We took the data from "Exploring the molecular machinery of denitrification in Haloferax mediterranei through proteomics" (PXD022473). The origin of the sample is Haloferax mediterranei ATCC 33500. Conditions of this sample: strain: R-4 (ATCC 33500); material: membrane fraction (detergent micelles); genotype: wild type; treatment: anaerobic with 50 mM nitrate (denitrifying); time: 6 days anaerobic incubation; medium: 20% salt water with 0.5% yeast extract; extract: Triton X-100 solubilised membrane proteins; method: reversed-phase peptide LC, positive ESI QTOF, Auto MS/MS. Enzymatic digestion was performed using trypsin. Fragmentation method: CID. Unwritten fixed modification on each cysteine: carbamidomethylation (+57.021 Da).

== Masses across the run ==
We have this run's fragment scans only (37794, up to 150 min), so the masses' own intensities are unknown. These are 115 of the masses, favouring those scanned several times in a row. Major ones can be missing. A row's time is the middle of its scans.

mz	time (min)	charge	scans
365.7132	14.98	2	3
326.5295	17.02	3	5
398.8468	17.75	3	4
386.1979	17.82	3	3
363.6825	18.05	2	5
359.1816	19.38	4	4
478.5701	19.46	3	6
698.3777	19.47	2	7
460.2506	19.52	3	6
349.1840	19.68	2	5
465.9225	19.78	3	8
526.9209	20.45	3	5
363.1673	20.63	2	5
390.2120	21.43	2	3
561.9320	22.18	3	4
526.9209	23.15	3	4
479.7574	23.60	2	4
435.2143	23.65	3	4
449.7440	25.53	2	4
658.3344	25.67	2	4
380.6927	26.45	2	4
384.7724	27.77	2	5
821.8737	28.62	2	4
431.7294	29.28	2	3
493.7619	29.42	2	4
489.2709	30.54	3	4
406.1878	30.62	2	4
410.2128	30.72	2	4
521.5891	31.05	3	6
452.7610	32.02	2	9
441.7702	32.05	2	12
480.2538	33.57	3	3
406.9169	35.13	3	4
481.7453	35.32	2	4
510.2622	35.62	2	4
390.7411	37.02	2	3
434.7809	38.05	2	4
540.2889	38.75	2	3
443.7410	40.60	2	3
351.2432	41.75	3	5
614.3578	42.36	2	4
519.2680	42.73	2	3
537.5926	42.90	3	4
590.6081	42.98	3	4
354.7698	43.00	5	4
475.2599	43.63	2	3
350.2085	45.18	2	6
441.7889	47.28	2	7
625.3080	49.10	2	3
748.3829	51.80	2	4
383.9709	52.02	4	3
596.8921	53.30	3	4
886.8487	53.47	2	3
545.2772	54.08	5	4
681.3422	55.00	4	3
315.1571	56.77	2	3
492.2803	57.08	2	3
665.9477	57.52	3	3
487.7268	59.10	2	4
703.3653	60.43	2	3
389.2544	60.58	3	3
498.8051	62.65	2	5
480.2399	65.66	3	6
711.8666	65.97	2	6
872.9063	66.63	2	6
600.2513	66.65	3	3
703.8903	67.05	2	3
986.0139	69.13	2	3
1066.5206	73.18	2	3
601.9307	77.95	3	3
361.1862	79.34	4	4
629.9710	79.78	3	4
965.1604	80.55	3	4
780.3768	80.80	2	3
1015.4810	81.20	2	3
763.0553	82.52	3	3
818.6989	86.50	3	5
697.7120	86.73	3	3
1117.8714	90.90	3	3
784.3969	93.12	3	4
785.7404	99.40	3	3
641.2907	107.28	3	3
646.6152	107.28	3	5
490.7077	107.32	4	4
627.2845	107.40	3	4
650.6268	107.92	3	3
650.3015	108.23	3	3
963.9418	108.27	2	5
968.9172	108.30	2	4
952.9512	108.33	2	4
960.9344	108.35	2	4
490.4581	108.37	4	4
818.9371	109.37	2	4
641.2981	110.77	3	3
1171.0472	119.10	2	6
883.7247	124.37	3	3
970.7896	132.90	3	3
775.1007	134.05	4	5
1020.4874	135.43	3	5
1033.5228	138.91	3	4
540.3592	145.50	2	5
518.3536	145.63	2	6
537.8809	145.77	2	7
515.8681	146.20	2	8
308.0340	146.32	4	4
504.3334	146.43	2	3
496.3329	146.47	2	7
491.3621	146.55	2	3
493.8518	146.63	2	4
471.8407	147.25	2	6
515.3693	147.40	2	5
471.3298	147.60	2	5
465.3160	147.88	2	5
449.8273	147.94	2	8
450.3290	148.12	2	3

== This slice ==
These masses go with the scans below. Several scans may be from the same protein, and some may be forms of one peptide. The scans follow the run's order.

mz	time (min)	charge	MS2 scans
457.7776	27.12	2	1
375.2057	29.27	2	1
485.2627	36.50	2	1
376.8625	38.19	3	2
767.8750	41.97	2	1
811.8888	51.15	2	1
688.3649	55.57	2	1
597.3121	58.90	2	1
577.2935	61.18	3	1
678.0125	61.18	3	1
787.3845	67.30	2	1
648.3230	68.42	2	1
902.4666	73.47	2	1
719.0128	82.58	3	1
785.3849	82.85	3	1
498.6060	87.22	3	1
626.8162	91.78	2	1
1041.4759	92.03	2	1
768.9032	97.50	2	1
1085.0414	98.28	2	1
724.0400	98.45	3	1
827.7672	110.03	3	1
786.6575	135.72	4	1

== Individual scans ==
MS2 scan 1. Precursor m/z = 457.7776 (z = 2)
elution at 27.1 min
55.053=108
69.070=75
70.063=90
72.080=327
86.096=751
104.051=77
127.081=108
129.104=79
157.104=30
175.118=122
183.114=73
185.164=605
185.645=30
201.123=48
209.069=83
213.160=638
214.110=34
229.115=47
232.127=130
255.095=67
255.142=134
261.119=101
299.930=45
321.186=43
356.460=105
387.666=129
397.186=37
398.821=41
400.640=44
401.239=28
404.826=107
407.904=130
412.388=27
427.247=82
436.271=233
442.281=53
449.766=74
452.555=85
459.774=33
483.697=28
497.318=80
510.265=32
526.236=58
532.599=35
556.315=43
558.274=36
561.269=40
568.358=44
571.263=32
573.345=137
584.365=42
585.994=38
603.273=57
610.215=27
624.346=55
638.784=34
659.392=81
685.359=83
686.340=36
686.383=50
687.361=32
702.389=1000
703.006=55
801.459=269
Proposed peptide: IVENK[Carbamyl]LR (70%); LVELERR (20%)
More than one sequence is compatible with the scan.
Interpreted peaks for the leading candidate: 72.080 is V immonium; 86.096 is L/I immonium; 175.118 is y1; 185.164 is a2; 213.160 is b2; 401.239 is y6²⁺; 442.281 is y3-NH3; 556.315 is y4-NH3; 573.345 is y4; 685.359 is y5-NH3; 702.389 is y5; 801.459 is y6

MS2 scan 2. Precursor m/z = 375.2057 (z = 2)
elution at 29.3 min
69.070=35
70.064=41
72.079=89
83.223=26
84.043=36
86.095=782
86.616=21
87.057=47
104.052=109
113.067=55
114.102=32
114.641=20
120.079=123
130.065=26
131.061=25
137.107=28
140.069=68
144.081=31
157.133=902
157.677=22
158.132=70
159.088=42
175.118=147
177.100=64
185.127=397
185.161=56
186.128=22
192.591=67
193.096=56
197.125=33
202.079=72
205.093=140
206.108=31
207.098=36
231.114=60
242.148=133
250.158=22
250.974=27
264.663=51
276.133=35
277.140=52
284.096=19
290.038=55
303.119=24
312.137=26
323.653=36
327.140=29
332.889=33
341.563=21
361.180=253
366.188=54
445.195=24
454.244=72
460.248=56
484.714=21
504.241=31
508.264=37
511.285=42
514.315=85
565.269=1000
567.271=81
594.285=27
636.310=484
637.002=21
Proposed peptide: LAGFADR (90%)
Interpreted peaks: 86.095 is L/I immonium; 120.079 is F immonium; 157.133 is a2; 175.118 is y1; 185.127 is b2; 186.128 is b2+i; 242.148 is b3; 276.133 is int AGF; 361.180 is y3; 366.188 is precursor-H2O²⁺; 460.248 is b5; 565.269 is y5; 636.310 is y6

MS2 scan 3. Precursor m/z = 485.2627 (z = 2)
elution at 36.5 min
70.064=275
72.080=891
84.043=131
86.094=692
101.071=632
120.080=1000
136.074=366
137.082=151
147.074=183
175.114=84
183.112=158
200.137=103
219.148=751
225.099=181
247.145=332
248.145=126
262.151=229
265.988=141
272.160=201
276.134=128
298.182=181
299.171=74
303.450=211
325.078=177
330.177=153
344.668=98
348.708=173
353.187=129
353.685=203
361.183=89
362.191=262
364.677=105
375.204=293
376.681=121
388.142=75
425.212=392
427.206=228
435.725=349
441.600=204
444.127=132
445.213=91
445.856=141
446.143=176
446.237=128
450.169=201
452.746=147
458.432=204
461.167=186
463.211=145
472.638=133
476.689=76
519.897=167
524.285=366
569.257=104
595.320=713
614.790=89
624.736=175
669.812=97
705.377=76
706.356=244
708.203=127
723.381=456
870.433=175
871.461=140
Proposed peptide: VFQAVYSR (99%)
Interpreted peaks: 72.080 is V immonium; 101.071 is Q immonium; 120.080 is F immonium; 136.074 is Y immonium; 219.148 is a2; 247.145 is b2; 262.151 is y2; 276.134 is int FQ; 299.171 is int QAV; 353.187 is y6-H2O²⁺; 353.685 is y6-NH3²⁺; 362.191 is y6²⁺; 375.204 is b3; 425.212 is y3; 427.206 is y7-NH3²⁺; 435.725 is y7²⁺; 446.237 is b4; 524.285 is y4; 595.320 is y5; 705.377 is y6-H2O; 706.356 is y6-NH3; 723.381 is y6; 870.433 is y7

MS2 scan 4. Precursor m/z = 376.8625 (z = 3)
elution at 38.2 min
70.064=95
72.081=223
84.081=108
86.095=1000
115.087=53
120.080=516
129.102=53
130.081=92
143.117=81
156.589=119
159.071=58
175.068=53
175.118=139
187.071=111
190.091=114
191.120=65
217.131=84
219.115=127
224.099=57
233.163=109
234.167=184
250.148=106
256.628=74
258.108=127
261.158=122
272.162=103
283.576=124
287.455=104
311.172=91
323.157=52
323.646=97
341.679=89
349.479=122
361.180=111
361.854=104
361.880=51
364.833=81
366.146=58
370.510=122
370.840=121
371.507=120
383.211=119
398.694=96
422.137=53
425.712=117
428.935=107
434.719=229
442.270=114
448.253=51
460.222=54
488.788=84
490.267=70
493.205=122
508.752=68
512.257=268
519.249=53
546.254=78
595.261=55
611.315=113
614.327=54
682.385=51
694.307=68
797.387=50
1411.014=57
Proposed peptide: LFADAVEAHR (90%)
Interpreted peaks: 72.081 is V immonium; 86.095 is L/I immonium; 120.080 is F immonium; 156.589 is y2²⁺; 175.118 is y1; 187.071 is int AD; 233.163 is a2; 256.628 is y4²⁺; 258.108 is int ADA; 261.158 is b2; 341.679 is y6²⁺; 383.211 is y3; 425.712 is y8-H2O²⁺; 434.719 is y8²⁺; 512.257 is y4; 611.315 is y5; 797.387 is y7

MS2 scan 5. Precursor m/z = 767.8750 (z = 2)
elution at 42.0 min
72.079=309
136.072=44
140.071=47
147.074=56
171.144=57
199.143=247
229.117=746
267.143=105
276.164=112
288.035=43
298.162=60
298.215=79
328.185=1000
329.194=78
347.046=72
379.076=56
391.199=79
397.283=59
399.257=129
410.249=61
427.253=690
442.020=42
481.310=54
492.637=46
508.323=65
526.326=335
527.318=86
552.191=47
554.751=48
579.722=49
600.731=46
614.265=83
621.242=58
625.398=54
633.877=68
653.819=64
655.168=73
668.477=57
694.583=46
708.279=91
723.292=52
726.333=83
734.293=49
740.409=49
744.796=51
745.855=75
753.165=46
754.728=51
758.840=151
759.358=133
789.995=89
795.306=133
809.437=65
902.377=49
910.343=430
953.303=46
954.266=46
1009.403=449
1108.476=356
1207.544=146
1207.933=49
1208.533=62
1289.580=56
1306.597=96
Proposed peptide: VEVVVVDSSDDDTR (90%)
Interpreted peaks: 72.079 is V immonium; 199.143 is int VV; 229.117 is b2; 276.164 is y2; 328.185 is b3; 391.199 is y3; 397.283 is int VVVV; 399.257 is a4; 427.253 is b4; 526.326 is b5; 554.751 is y10²⁺; 621.242 is y5; 625.398 is b6; 653.819 is y12²⁺; 708.279 is y6; 740.409 is b7; 759.358 is precursor-NH3²⁺; 795.306 is y7; 809.437 is b8-H2O; 910.343 is y8; 1009.403 is y9; 1108.476 is y10; 1207.544 is y11; 1289.580 is y12-NH3; 1306.597 is y12

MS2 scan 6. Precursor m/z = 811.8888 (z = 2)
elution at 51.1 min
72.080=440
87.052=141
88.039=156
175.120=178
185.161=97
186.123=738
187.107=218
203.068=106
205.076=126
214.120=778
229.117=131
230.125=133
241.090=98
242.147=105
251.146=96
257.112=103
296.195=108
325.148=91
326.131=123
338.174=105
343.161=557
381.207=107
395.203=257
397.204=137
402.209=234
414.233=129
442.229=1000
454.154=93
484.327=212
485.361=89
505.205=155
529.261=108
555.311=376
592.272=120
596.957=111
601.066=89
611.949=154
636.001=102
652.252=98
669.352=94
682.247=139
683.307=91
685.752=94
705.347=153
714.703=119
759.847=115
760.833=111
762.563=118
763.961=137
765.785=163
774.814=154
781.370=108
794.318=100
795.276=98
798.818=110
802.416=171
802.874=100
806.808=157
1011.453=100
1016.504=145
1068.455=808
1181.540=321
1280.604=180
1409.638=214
Proposed peptide: NVEVLGGSDVEEGYR (99%)
Interpreted peaks: 72.080 is V immonium; 88.039 is D immonium; 175.120 is y1; 186.123 is a2; 214.120 is b2; 229.117 is int VE; 325.148 is b3-H2O; 326.131 is b3-NH3; 343.161 is b3; 395.203 is y3; 414.233 is a4; 442.229 is b4; 555.311 is b5; 669.352 is b7; 802.874 is precursor-H2O²⁺; 1011.453 is y9; 1068.455 is y10; 1181.540 is y11; 1280.604 is y12; 1409.638 is y13

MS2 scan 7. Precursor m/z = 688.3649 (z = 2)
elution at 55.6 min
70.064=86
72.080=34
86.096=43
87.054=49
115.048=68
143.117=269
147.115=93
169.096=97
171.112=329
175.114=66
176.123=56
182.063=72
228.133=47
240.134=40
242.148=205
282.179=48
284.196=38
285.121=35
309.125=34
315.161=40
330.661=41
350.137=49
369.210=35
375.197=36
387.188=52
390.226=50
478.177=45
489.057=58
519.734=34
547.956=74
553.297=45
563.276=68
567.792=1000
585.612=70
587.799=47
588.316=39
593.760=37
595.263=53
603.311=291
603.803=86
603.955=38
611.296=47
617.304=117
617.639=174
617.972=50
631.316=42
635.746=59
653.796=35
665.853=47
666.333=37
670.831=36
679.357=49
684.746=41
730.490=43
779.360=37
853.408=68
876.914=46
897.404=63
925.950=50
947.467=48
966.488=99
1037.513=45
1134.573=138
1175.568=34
Proposed peptide: GLAPALNDAYAATK (99%)
Interpreted peaks: 70.064 is P immonium; 86.096 is L/I immonium; 87.054 is N immonium; 143.117 is a2; 147.115 is y1; 169.096 is int AP; 171.112 is b2; 228.133 is int LN; 240.134 is int APA; 242.148 is b3; 282.179 is int LAP; 350.137 is int DAY; 553.297 is y5; 567.792 is y11²⁺; 603.311 is y12²⁺; 679.357 is precursor-H2O²⁺; 853.408 is y8; 966.488 is y9; 1037.513 is y10; 1134.573 is y11

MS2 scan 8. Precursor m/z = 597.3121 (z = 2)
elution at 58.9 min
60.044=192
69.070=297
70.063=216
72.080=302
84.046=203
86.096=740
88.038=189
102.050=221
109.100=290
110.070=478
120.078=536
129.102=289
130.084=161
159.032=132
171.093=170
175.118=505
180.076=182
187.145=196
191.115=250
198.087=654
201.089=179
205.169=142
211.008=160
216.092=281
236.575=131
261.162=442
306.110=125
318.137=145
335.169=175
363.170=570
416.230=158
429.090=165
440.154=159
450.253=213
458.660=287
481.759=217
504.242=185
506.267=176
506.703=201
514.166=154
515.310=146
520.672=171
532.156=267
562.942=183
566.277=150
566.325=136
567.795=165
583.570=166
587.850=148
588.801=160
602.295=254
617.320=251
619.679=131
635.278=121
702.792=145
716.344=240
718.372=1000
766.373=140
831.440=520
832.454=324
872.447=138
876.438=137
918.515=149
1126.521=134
Proposed peptide: GSAFLTIEAER (99%)
Interpreted peaks: 60.044 is S immonium; 84.046 is E-H2O immonium; 86.096 is L/I immonium; 120.078 is F immonium; 175.118 is y1; 198.087 is b3-H2O; 335.169 is a4; 363.170 is b4; 416.230 is y7²⁺; 504.242 is y4; 588.801 is precursor-NH3²⁺; 617.320 is y5; 718.372 is y6; 872.447 is b9-H2O

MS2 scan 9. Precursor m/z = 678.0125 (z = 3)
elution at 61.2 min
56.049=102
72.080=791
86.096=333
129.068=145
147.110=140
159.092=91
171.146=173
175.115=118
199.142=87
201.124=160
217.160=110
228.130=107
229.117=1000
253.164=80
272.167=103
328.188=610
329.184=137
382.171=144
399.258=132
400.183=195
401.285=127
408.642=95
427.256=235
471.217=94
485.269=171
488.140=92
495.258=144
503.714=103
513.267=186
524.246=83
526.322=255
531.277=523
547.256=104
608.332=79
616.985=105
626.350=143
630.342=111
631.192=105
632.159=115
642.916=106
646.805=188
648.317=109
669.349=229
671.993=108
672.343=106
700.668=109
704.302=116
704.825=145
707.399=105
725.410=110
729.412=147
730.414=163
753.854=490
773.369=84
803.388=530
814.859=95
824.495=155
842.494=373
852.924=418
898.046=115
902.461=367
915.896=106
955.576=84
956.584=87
Against scan 5, the neutral mass is about 497.28 Da heavier. The peaks in common include scan 5's b2, b3, b4 and b5. Shifted by that mass, divided by the ion's charge: that scan's y10²⁺ to 803.388 (y14²⁺ here), y12²⁺ to 902.461 (y16²⁺ here).
Proposed peptide: VEVVVVDSSDDDTRDIIR (90%)
Interpreted peaks: 72.080 is V immonium; 86.096 is L/I immonium; 199.142 is int VV; 201.124 is a2; 229.117 is b2; 328.188 is b3; 399.258 is a4; 401.285 is y3; 427.256 is b4; 526.322 is b5; 646.805 is y11²⁺; 672.343 is precursor-NH3³⁺; 753.854 is y13²⁺; 803.388 is y14²⁺; 852.924 is y15²⁺; 902.461 is y16²⁺

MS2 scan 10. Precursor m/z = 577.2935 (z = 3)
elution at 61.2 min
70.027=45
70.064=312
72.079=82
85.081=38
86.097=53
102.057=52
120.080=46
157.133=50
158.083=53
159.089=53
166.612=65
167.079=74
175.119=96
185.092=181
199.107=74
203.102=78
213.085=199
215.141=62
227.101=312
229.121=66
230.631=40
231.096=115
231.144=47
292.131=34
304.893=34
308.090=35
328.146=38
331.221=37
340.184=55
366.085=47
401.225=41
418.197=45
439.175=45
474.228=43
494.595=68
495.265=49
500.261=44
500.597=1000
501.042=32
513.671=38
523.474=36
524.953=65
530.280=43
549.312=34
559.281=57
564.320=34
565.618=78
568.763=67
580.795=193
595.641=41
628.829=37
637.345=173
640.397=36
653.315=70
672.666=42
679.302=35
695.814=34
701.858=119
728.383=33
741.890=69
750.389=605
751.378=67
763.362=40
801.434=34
Proposed peptide: ETPELTLLEEDERR (99%)
Interpreted peaks: 70.064 is P immonium; 86.097 is L/I immonium; 102.057 is a1; 175.119 is y1; 199.107 is int TP; 203.102 is a2; 213.085 is b2-H2O; 227.101 is int PE; 230.631 is y3²⁺; 231.096 is b2; 328.146 is b3; 331.221 is y2; 340.184 is int PEL; 439.175 is b4-H2O; 500.597 is y12³⁺; 530.280 is y8²⁺; 580.795 is y9²⁺; 628.829 is y10-NH3²⁺; 637.345 is y10²⁺; 653.315 is b6-H2O; 701.858 is y11²⁺; 741.890 is y12-NH3²⁺; 750.389 is y12²⁺

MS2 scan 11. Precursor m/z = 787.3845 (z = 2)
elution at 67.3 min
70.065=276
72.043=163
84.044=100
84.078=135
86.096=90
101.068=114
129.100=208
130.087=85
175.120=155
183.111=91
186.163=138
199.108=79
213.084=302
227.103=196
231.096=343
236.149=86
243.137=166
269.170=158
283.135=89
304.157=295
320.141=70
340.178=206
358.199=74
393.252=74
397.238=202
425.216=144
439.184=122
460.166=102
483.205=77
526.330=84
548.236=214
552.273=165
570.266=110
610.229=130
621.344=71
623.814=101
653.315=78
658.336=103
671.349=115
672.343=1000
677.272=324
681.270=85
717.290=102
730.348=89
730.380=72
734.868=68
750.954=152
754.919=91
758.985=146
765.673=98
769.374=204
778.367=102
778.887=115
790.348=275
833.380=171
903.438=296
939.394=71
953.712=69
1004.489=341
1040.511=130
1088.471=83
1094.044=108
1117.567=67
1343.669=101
Against scan 10, the neutral mass is about 156.10 Da lighter. Recurring here: scan 10's b2 and y1. Moved by the same mass, divided by the ion's charge: scan 10's y11²⁺ to 623.814 (y10²⁺ here), y12²⁺ to 672.343 (y11²⁺ here).
Proposed peptide: ETPELTLLEEDER (99%)
Interpreted peaks: 70.065 is P immonium; 84.044 is E-H2O immonium; 86.096 is L/I immonium; 175.120 is y1; 199.108 is int TP; 213.084 is b2-H2O; 227.103 is int PE; 231.096 is b2; 304.157 is y2; 439.184 is b4-H2O; 548.236 is y4; 552.273 is b5-H2O; 570.266 is b5; 623.814 is y10²⁺; 653.315 is b6-H2O; 672.343 is y11²⁺; 677.272 is y5; 778.367 is precursor-H2O²⁺; 790.348 is y6; 903.438 is y7; 1004.489 is y8; 1117.567 is y9; 1343.669 is y11

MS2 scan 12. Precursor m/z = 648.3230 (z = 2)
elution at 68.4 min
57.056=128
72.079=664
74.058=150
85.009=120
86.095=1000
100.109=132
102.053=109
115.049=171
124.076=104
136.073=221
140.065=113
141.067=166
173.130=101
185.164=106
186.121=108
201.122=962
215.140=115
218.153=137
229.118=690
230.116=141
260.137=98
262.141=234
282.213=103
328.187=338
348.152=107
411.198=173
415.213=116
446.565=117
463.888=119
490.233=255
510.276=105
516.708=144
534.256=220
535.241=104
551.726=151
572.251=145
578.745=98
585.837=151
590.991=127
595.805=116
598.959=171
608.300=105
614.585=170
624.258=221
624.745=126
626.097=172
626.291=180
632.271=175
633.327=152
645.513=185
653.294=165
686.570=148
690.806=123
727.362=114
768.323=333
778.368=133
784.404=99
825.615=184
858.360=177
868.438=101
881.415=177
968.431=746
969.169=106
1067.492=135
Proposed peptide: DLVSLDYPMDK (90%)
Interpreted peaks: 72.079 is V immonium; 86.095 is L/I immonium; 136.073 is Y immonium; 201.122 is a2; 229.118 is b2; 262.141 is y2; 328.187 is b3; 415.213 is b4; 490.233 is y4; 534.256 is y9²⁺; 653.294 is y5; 768.323 is y6; 881.415 is y7; 968.431 is y8; 1067.492 is y9

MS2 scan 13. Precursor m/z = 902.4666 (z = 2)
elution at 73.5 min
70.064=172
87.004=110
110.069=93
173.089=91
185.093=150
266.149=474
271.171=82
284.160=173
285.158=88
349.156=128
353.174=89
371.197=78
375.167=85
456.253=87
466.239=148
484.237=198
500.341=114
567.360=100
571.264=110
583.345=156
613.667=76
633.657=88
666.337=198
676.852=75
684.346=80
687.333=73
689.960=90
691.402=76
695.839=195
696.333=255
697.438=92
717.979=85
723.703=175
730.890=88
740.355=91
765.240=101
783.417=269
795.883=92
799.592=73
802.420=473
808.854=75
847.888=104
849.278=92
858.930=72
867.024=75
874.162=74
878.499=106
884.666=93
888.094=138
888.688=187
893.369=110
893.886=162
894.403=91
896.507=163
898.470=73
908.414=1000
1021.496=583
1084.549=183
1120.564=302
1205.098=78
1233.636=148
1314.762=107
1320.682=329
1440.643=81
Proposed peptide: AEPSVSIVLPTYNEER (90%)
Interpreted peaks: 70.064 is P immonium; 173.089 is a2; 185.093 is int PS; 266.149 is int PSV-H2O; 284.160 is int PSV; 484.237 is b5; 571.264 is b6; 583.345 is int PSVSIV; 666.337 is b7-H2O; 684.346 is b7; 783.417 is b8; 802.420 is y14²⁺; 878.499 is b9-H2O; 896.507 is b9; 908.414 is y7; 1021.496 is y8; 1120.564 is y9; 1233.636 is y10; 1320.682 is y11

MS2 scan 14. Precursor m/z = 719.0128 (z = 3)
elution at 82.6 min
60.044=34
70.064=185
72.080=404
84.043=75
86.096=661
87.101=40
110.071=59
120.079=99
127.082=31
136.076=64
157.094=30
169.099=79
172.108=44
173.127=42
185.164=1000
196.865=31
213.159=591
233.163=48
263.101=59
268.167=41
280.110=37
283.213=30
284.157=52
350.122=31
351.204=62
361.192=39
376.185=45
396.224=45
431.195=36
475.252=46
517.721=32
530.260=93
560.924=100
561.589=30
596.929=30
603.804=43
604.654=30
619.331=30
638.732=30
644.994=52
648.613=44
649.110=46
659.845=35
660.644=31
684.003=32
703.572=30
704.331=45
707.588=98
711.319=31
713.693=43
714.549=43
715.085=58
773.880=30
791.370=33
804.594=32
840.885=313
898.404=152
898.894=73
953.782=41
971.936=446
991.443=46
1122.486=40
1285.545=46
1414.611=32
Proposed peptide: VIFDPAVQYMEASHSEFGK (99%)
Interpreted peaks: 60.044 is S immonium; 70.064 is P immonium; 72.080 is V immonium; 84.043 is E-H2O immonium; 86.096 is L/I immonium; 87.101 is L/I immonium+i; 110.071 is H immonium; 120.079 is F immonium; 136.076 is Y immonium; 185.164 is a2; 213.159 is b2; 263.101 is int FD; 351.204 is y3; 376.185 is int IFD; 396.224 is int PAVQ; 475.252 is b4; 704.331 is y6; 791.370 is y7; 840.885 is y15²⁺; 898.404 is y16²⁺; 971.936 is y17²⁺; 991.443 is y9; 1122.486 is y10; 1285.545 is y11

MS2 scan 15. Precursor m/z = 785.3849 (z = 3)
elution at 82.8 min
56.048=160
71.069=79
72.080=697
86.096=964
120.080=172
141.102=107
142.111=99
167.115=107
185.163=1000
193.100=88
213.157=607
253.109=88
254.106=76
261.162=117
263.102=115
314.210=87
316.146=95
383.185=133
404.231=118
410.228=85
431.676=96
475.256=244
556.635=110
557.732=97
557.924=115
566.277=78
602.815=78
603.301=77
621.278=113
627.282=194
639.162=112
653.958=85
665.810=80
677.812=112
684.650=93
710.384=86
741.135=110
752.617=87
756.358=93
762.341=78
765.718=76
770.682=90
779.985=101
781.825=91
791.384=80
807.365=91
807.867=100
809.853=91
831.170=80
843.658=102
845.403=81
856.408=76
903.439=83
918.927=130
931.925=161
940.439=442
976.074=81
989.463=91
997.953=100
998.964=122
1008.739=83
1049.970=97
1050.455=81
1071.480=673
Proposed peptide: none found

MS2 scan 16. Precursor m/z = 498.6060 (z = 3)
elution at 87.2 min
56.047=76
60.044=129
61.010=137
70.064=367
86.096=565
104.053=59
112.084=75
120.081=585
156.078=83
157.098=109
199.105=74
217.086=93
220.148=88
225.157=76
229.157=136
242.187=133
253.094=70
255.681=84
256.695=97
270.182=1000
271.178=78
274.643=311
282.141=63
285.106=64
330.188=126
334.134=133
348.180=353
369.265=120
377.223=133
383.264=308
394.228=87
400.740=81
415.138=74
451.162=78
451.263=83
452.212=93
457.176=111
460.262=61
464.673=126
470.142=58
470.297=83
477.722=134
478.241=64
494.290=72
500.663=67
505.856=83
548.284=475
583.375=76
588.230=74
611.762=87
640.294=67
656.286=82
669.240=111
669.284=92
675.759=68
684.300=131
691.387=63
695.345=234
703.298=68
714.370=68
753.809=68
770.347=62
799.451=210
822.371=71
Proposed peptide: LKDLLSEFPEFR (90%)
Interpreted peaks: 60.044 is S immonium; 70.064 is P immonium; 86.096 is L/I immonium; 120.081 is F immonium; 225.157 is b2-NH3; 242.187 is b2; 274.643 is y4²⁺; 348.180 is y5²⁺; 470.297 is b4; 548.284 is y4; 583.375 is b5; 695.345 is y5; 799.451 is b7

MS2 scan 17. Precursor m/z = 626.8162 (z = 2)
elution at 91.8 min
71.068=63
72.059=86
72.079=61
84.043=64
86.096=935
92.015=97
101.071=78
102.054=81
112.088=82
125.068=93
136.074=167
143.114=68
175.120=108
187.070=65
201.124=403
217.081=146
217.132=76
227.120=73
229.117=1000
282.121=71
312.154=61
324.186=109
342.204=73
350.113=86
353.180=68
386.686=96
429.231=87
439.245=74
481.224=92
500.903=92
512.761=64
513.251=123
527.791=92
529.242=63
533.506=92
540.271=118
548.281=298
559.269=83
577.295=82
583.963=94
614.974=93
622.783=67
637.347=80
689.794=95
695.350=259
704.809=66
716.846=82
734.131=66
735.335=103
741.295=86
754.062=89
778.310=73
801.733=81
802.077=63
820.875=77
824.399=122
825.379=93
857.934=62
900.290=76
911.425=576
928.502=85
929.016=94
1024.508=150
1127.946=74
Compared with scan 16, this peptide measures about 241.18 Da lighter. Shared peaks include scan 16's y4 and y5. Shifted by that mass: scan 16's b4 to 229.117 (b2 here), b5 to 342.204 (b3 here).
Proposed peptide: DLLSEFPEFR (99%)
Interpreted peaks: 84.043 is E-H2O immonium; 86.096 is L/I immonium; 102.054 is E immonium; 112.088 is R-NH3 immonium; 175.120 is y1; 201.124 is a2; 217.081 is int SE; 229.117 is b2; 324.186 is b3-H2O; 342.204 is b3; 429.231 is b4; 512.761 is y8²⁺; 540.271 is b5-H2O; 548.281 is y4; 695.350 is y5; 824.399 is y6; 911.425 is y7; 1024.508 is y8

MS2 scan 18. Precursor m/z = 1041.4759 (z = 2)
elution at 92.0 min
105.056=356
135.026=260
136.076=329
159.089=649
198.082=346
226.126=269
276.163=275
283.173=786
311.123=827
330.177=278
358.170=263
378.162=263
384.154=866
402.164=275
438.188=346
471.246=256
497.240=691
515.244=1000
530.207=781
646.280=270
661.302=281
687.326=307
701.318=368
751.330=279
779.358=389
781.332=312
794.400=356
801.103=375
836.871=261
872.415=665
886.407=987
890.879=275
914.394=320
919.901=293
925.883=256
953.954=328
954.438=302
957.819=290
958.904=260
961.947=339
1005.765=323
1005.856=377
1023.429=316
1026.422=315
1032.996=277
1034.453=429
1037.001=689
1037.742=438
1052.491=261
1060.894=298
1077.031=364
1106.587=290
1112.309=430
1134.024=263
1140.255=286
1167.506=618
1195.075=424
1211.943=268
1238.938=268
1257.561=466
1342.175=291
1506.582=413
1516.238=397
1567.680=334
Proposed peptide: GEGSAIWDVDEELRDVYE (99%)
Interpreted peaks: 136.076 is Y immonium; 159.089 is W immonium; 311.123 is y2; 378.162 is int DVY; 384.154 is b5-H2O; 402.164 is b5; 515.244 is b6; 701.318 is b7; 779.358 is b14²⁺; 794.400 is y6; 836.871 is b15²⁺; 886.407 is b16²⁺; 1052.491 is y8; 1167.506 is y9; 1567.680 is y12

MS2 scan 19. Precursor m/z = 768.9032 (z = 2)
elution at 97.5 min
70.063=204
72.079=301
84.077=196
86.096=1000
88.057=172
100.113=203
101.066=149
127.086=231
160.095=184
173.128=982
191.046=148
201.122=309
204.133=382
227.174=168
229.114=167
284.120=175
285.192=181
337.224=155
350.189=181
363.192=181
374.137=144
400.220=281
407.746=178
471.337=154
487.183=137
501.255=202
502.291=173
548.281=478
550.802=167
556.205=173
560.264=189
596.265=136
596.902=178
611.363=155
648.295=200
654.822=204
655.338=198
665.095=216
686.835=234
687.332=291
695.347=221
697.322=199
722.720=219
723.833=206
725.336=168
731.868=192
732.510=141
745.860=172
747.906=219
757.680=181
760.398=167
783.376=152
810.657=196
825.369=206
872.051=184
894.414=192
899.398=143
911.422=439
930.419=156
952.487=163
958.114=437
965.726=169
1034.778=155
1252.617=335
Proposed peptide: LK[Carbamyl]DLLSEFPEFR (35%)
Interpreted peaks: 70.063 is P immonium; 86.096 is L/I immonium; 285.192 is b2; 400.220 is b3; 548.281 is y4; 695.347 is y5; 760.398 is precursor-NH3²⁺; 911.422 is y7; 1252.617 is y10

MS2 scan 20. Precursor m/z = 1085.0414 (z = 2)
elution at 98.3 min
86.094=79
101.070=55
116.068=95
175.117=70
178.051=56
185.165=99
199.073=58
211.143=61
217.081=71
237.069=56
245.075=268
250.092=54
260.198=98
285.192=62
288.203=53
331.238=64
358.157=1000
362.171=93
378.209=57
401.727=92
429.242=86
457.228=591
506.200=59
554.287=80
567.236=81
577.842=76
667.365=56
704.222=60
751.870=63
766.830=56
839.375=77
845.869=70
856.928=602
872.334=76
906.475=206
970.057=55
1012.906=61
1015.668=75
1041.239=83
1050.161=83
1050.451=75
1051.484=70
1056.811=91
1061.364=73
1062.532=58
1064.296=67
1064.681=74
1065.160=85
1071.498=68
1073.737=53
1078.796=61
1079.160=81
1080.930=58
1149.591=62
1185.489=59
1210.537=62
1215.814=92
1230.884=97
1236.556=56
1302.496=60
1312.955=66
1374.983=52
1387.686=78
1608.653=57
Proposed peptide: DEIVPIDPDSIADDTELALK (90%)
Interpreted peaks: 86.094 is L/I immonium; 211.143 is int PI; 217.081 is a2; 245.075 is b2; 260.198 is y2; 331.238 is y3; 358.157 is b3; 457.228 is b4; 554.287 is b5; 667.365 is b6; 751.870 is y14²⁺; 856.928 is y16²⁺; 906.475 is y17²⁺; 1387.686 is y13

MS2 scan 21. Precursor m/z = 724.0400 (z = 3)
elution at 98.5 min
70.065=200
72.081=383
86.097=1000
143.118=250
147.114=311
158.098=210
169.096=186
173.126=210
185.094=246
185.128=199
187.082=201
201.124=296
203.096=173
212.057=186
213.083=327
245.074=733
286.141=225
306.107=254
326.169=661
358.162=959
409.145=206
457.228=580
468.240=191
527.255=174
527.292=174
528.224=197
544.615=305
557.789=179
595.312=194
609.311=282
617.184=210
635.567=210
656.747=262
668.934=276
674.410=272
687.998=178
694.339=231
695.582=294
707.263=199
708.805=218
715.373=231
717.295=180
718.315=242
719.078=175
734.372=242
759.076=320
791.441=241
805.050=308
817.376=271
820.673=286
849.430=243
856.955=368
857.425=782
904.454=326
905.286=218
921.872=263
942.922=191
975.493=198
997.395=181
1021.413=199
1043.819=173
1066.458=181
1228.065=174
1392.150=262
Proposed peptide: DEIVPIDPDSIADDTELALK as its M+1 isotope (85%)
Interpreted peaks: 70.065 is P immonium; 72.081 is V immonium; 86.097 is L/I immonium; 147.114 is y1; 245.074 is b2; 326.169 is int PID; 358.162 is b3; 457.228 is b4; 674.410 is y6; 694.339 is y13²⁺; 904.454 is y8; 975.493 is y9

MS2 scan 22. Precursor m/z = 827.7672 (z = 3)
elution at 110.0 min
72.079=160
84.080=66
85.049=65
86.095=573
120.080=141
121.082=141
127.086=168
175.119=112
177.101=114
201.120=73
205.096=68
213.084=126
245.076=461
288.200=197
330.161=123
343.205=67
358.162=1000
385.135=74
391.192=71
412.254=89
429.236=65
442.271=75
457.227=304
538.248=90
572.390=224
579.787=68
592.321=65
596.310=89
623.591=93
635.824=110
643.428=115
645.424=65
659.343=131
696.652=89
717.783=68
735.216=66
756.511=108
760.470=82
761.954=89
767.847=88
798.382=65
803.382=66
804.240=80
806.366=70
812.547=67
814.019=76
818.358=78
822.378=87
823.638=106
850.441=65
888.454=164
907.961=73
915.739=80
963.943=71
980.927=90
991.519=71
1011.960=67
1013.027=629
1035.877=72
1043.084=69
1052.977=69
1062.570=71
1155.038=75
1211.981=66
Proposed peptide: DEIVPIDPDSIADDTELALK[Carbamyl]IR (30%)
Interpreted peaks: 72.079 is V immonium; 86.095 is L/I immonium; 175.119 is y1; 245.076 is b2; 288.200 is y2; 330.161 is a3; 358.162 is b3; 429.236 is a4; 442.271 is y3-NH3; 457.227 is b4; 538.248 is int PIDPD; 572.390 is y4; 635.824 is y11-NH3²⁺; 643.428 is y5; 756.511 is y6; 850.441 is y15²⁺; 907.961 is y16²⁺; 1013.027 is y18²⁺; 1062.570 is y19²⁺

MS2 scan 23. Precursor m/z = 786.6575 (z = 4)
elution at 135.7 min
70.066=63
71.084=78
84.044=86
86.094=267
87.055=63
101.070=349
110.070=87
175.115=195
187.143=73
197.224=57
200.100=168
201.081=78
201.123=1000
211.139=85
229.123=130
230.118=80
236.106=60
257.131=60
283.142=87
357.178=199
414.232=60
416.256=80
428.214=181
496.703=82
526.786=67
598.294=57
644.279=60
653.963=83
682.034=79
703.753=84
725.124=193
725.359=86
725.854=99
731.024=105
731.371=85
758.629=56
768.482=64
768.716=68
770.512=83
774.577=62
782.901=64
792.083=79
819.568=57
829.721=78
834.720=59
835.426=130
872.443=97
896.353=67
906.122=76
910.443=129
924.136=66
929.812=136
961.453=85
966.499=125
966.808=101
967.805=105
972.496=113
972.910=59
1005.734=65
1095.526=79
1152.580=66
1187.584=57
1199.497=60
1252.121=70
Proposed peptide: DIQATIQALESHIDSTLIFHGPFSAFER (90%)
Interpreted peaks: 70.066 is P immonium; 84.044 is E-H2O immonium; 86.094 is L/I immonium; 101.070 is Q immonium; 110.070 is H immonium; 201.123 is a2; 357.178 is b3; 414.232 is int IQAT; 428.214 is b4; 835.426 is y7-H2O; 872.443 is y23³⁺; 906.122 is y24³⁺; 910.443 is y8; 929.812 is y25³⁺; 966.499 is b18-H2O²⁺; 972.496 is y26³⁺; 1095.526 is y19²⁺; 1152.580 is b11-H2O; 1187.584 is y21²⁺

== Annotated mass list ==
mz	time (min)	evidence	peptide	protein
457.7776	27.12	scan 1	IVENK[Carbamyl]LR (uncertain)	Glycosyl transferase (I3R4X7), if the peptide is right
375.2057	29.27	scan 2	LAGFADR	DUF7975 domain-containing protein (I3R7I5)
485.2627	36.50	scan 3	VFQAVYSR	DUF7975 domain-containing protein (I3R7I5)
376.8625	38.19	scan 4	LFADAVEAHR	DUF7975 domain-containing protein (I3R7I5)
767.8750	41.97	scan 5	VEVVVVDSSDDDTR	Glycosyl transferase (I3R4X7)
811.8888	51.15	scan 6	NVEVLGGSDVEEGYR	Glycosyl transferase (I3R4X7)
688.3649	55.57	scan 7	GLAPALNDAYAATK	Glycosyl transferase (I3R4X7)
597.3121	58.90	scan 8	GSAFLTIEAER	DUF7975 domain-containing protein (I3R7I5)
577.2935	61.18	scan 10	ETPELTLLEEDERR	Glycosyl transferase (I3R4X7)
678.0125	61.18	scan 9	VEVVVVDSSDDDTRDIIR	Glycosyl transferase (I3R4X7)
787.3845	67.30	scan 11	ETPELTLLEEDER	Glycosyl transferase (I3R4X7)
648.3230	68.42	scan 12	DLVSLDYPMDK	Glycosyl transferase (I3R4X7)
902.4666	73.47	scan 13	AEPSVSIVLPTYNEER	Glycosyl transferase (I3R4X7)
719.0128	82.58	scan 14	VIFDPAVQYMEASHSEFGK	Glycosyl transferase (I3R4X7)
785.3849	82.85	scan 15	unassigned	-
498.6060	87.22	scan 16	LKDLLSEFPEFR	DUF7975 domain-containing protein (I3R7I5)
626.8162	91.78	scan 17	DLLSEFPEFR	DUF7975 domain-containing protein (I3R7I5)
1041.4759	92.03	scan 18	GEGSAIWDVDEELRDVYE	Glycosyl transferase (I3R4X7)
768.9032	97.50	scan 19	LK[Carbamyl]DLLSEFPEFR (only a guess)	DUF7975 domain-containing protein (I3R7I5), if the peptide is right
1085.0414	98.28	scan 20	DEIVPIDPDSIADDTELALK	Glycosyl transferase (I3R4X7)
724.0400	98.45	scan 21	DEIVPIDPDSIADDTELALK as its M+1 isotope	Glycosyl transferase (I3R4X7)
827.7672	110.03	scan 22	DEIVPIDPDSIADDTELALK[Carbamyl]IR (only a guess)	Glycosyl transferase (I3R4X7), if the peptide is right
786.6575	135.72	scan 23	DIQATIQALESHIDSTLIFHGPFSAFER	Glycosyl transferase (I3R4X7)

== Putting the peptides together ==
- Scans 2, 3, 4, 8, 16 and 17: 6 peptides of DUF7975 domain-containing protein (HFX_2513, I3R7I5). These scans cover residues 15-24, 27-37, 69-80 and 106-120 of its 131 residues. Scan 19 may belong here too.
- Scans 5, 6, 7, 9, 10, 11, 12, 13, 14, 18, 20, 21 and 23: 12 peptides of Glycosyl transferase (HFX_1581, I3R4X7). These scans cover residues 45-60, 68-96, 103-130, 167-229, 237-255 and 367-384 of its 384 residues. Scans 1 and 22 may belong here too.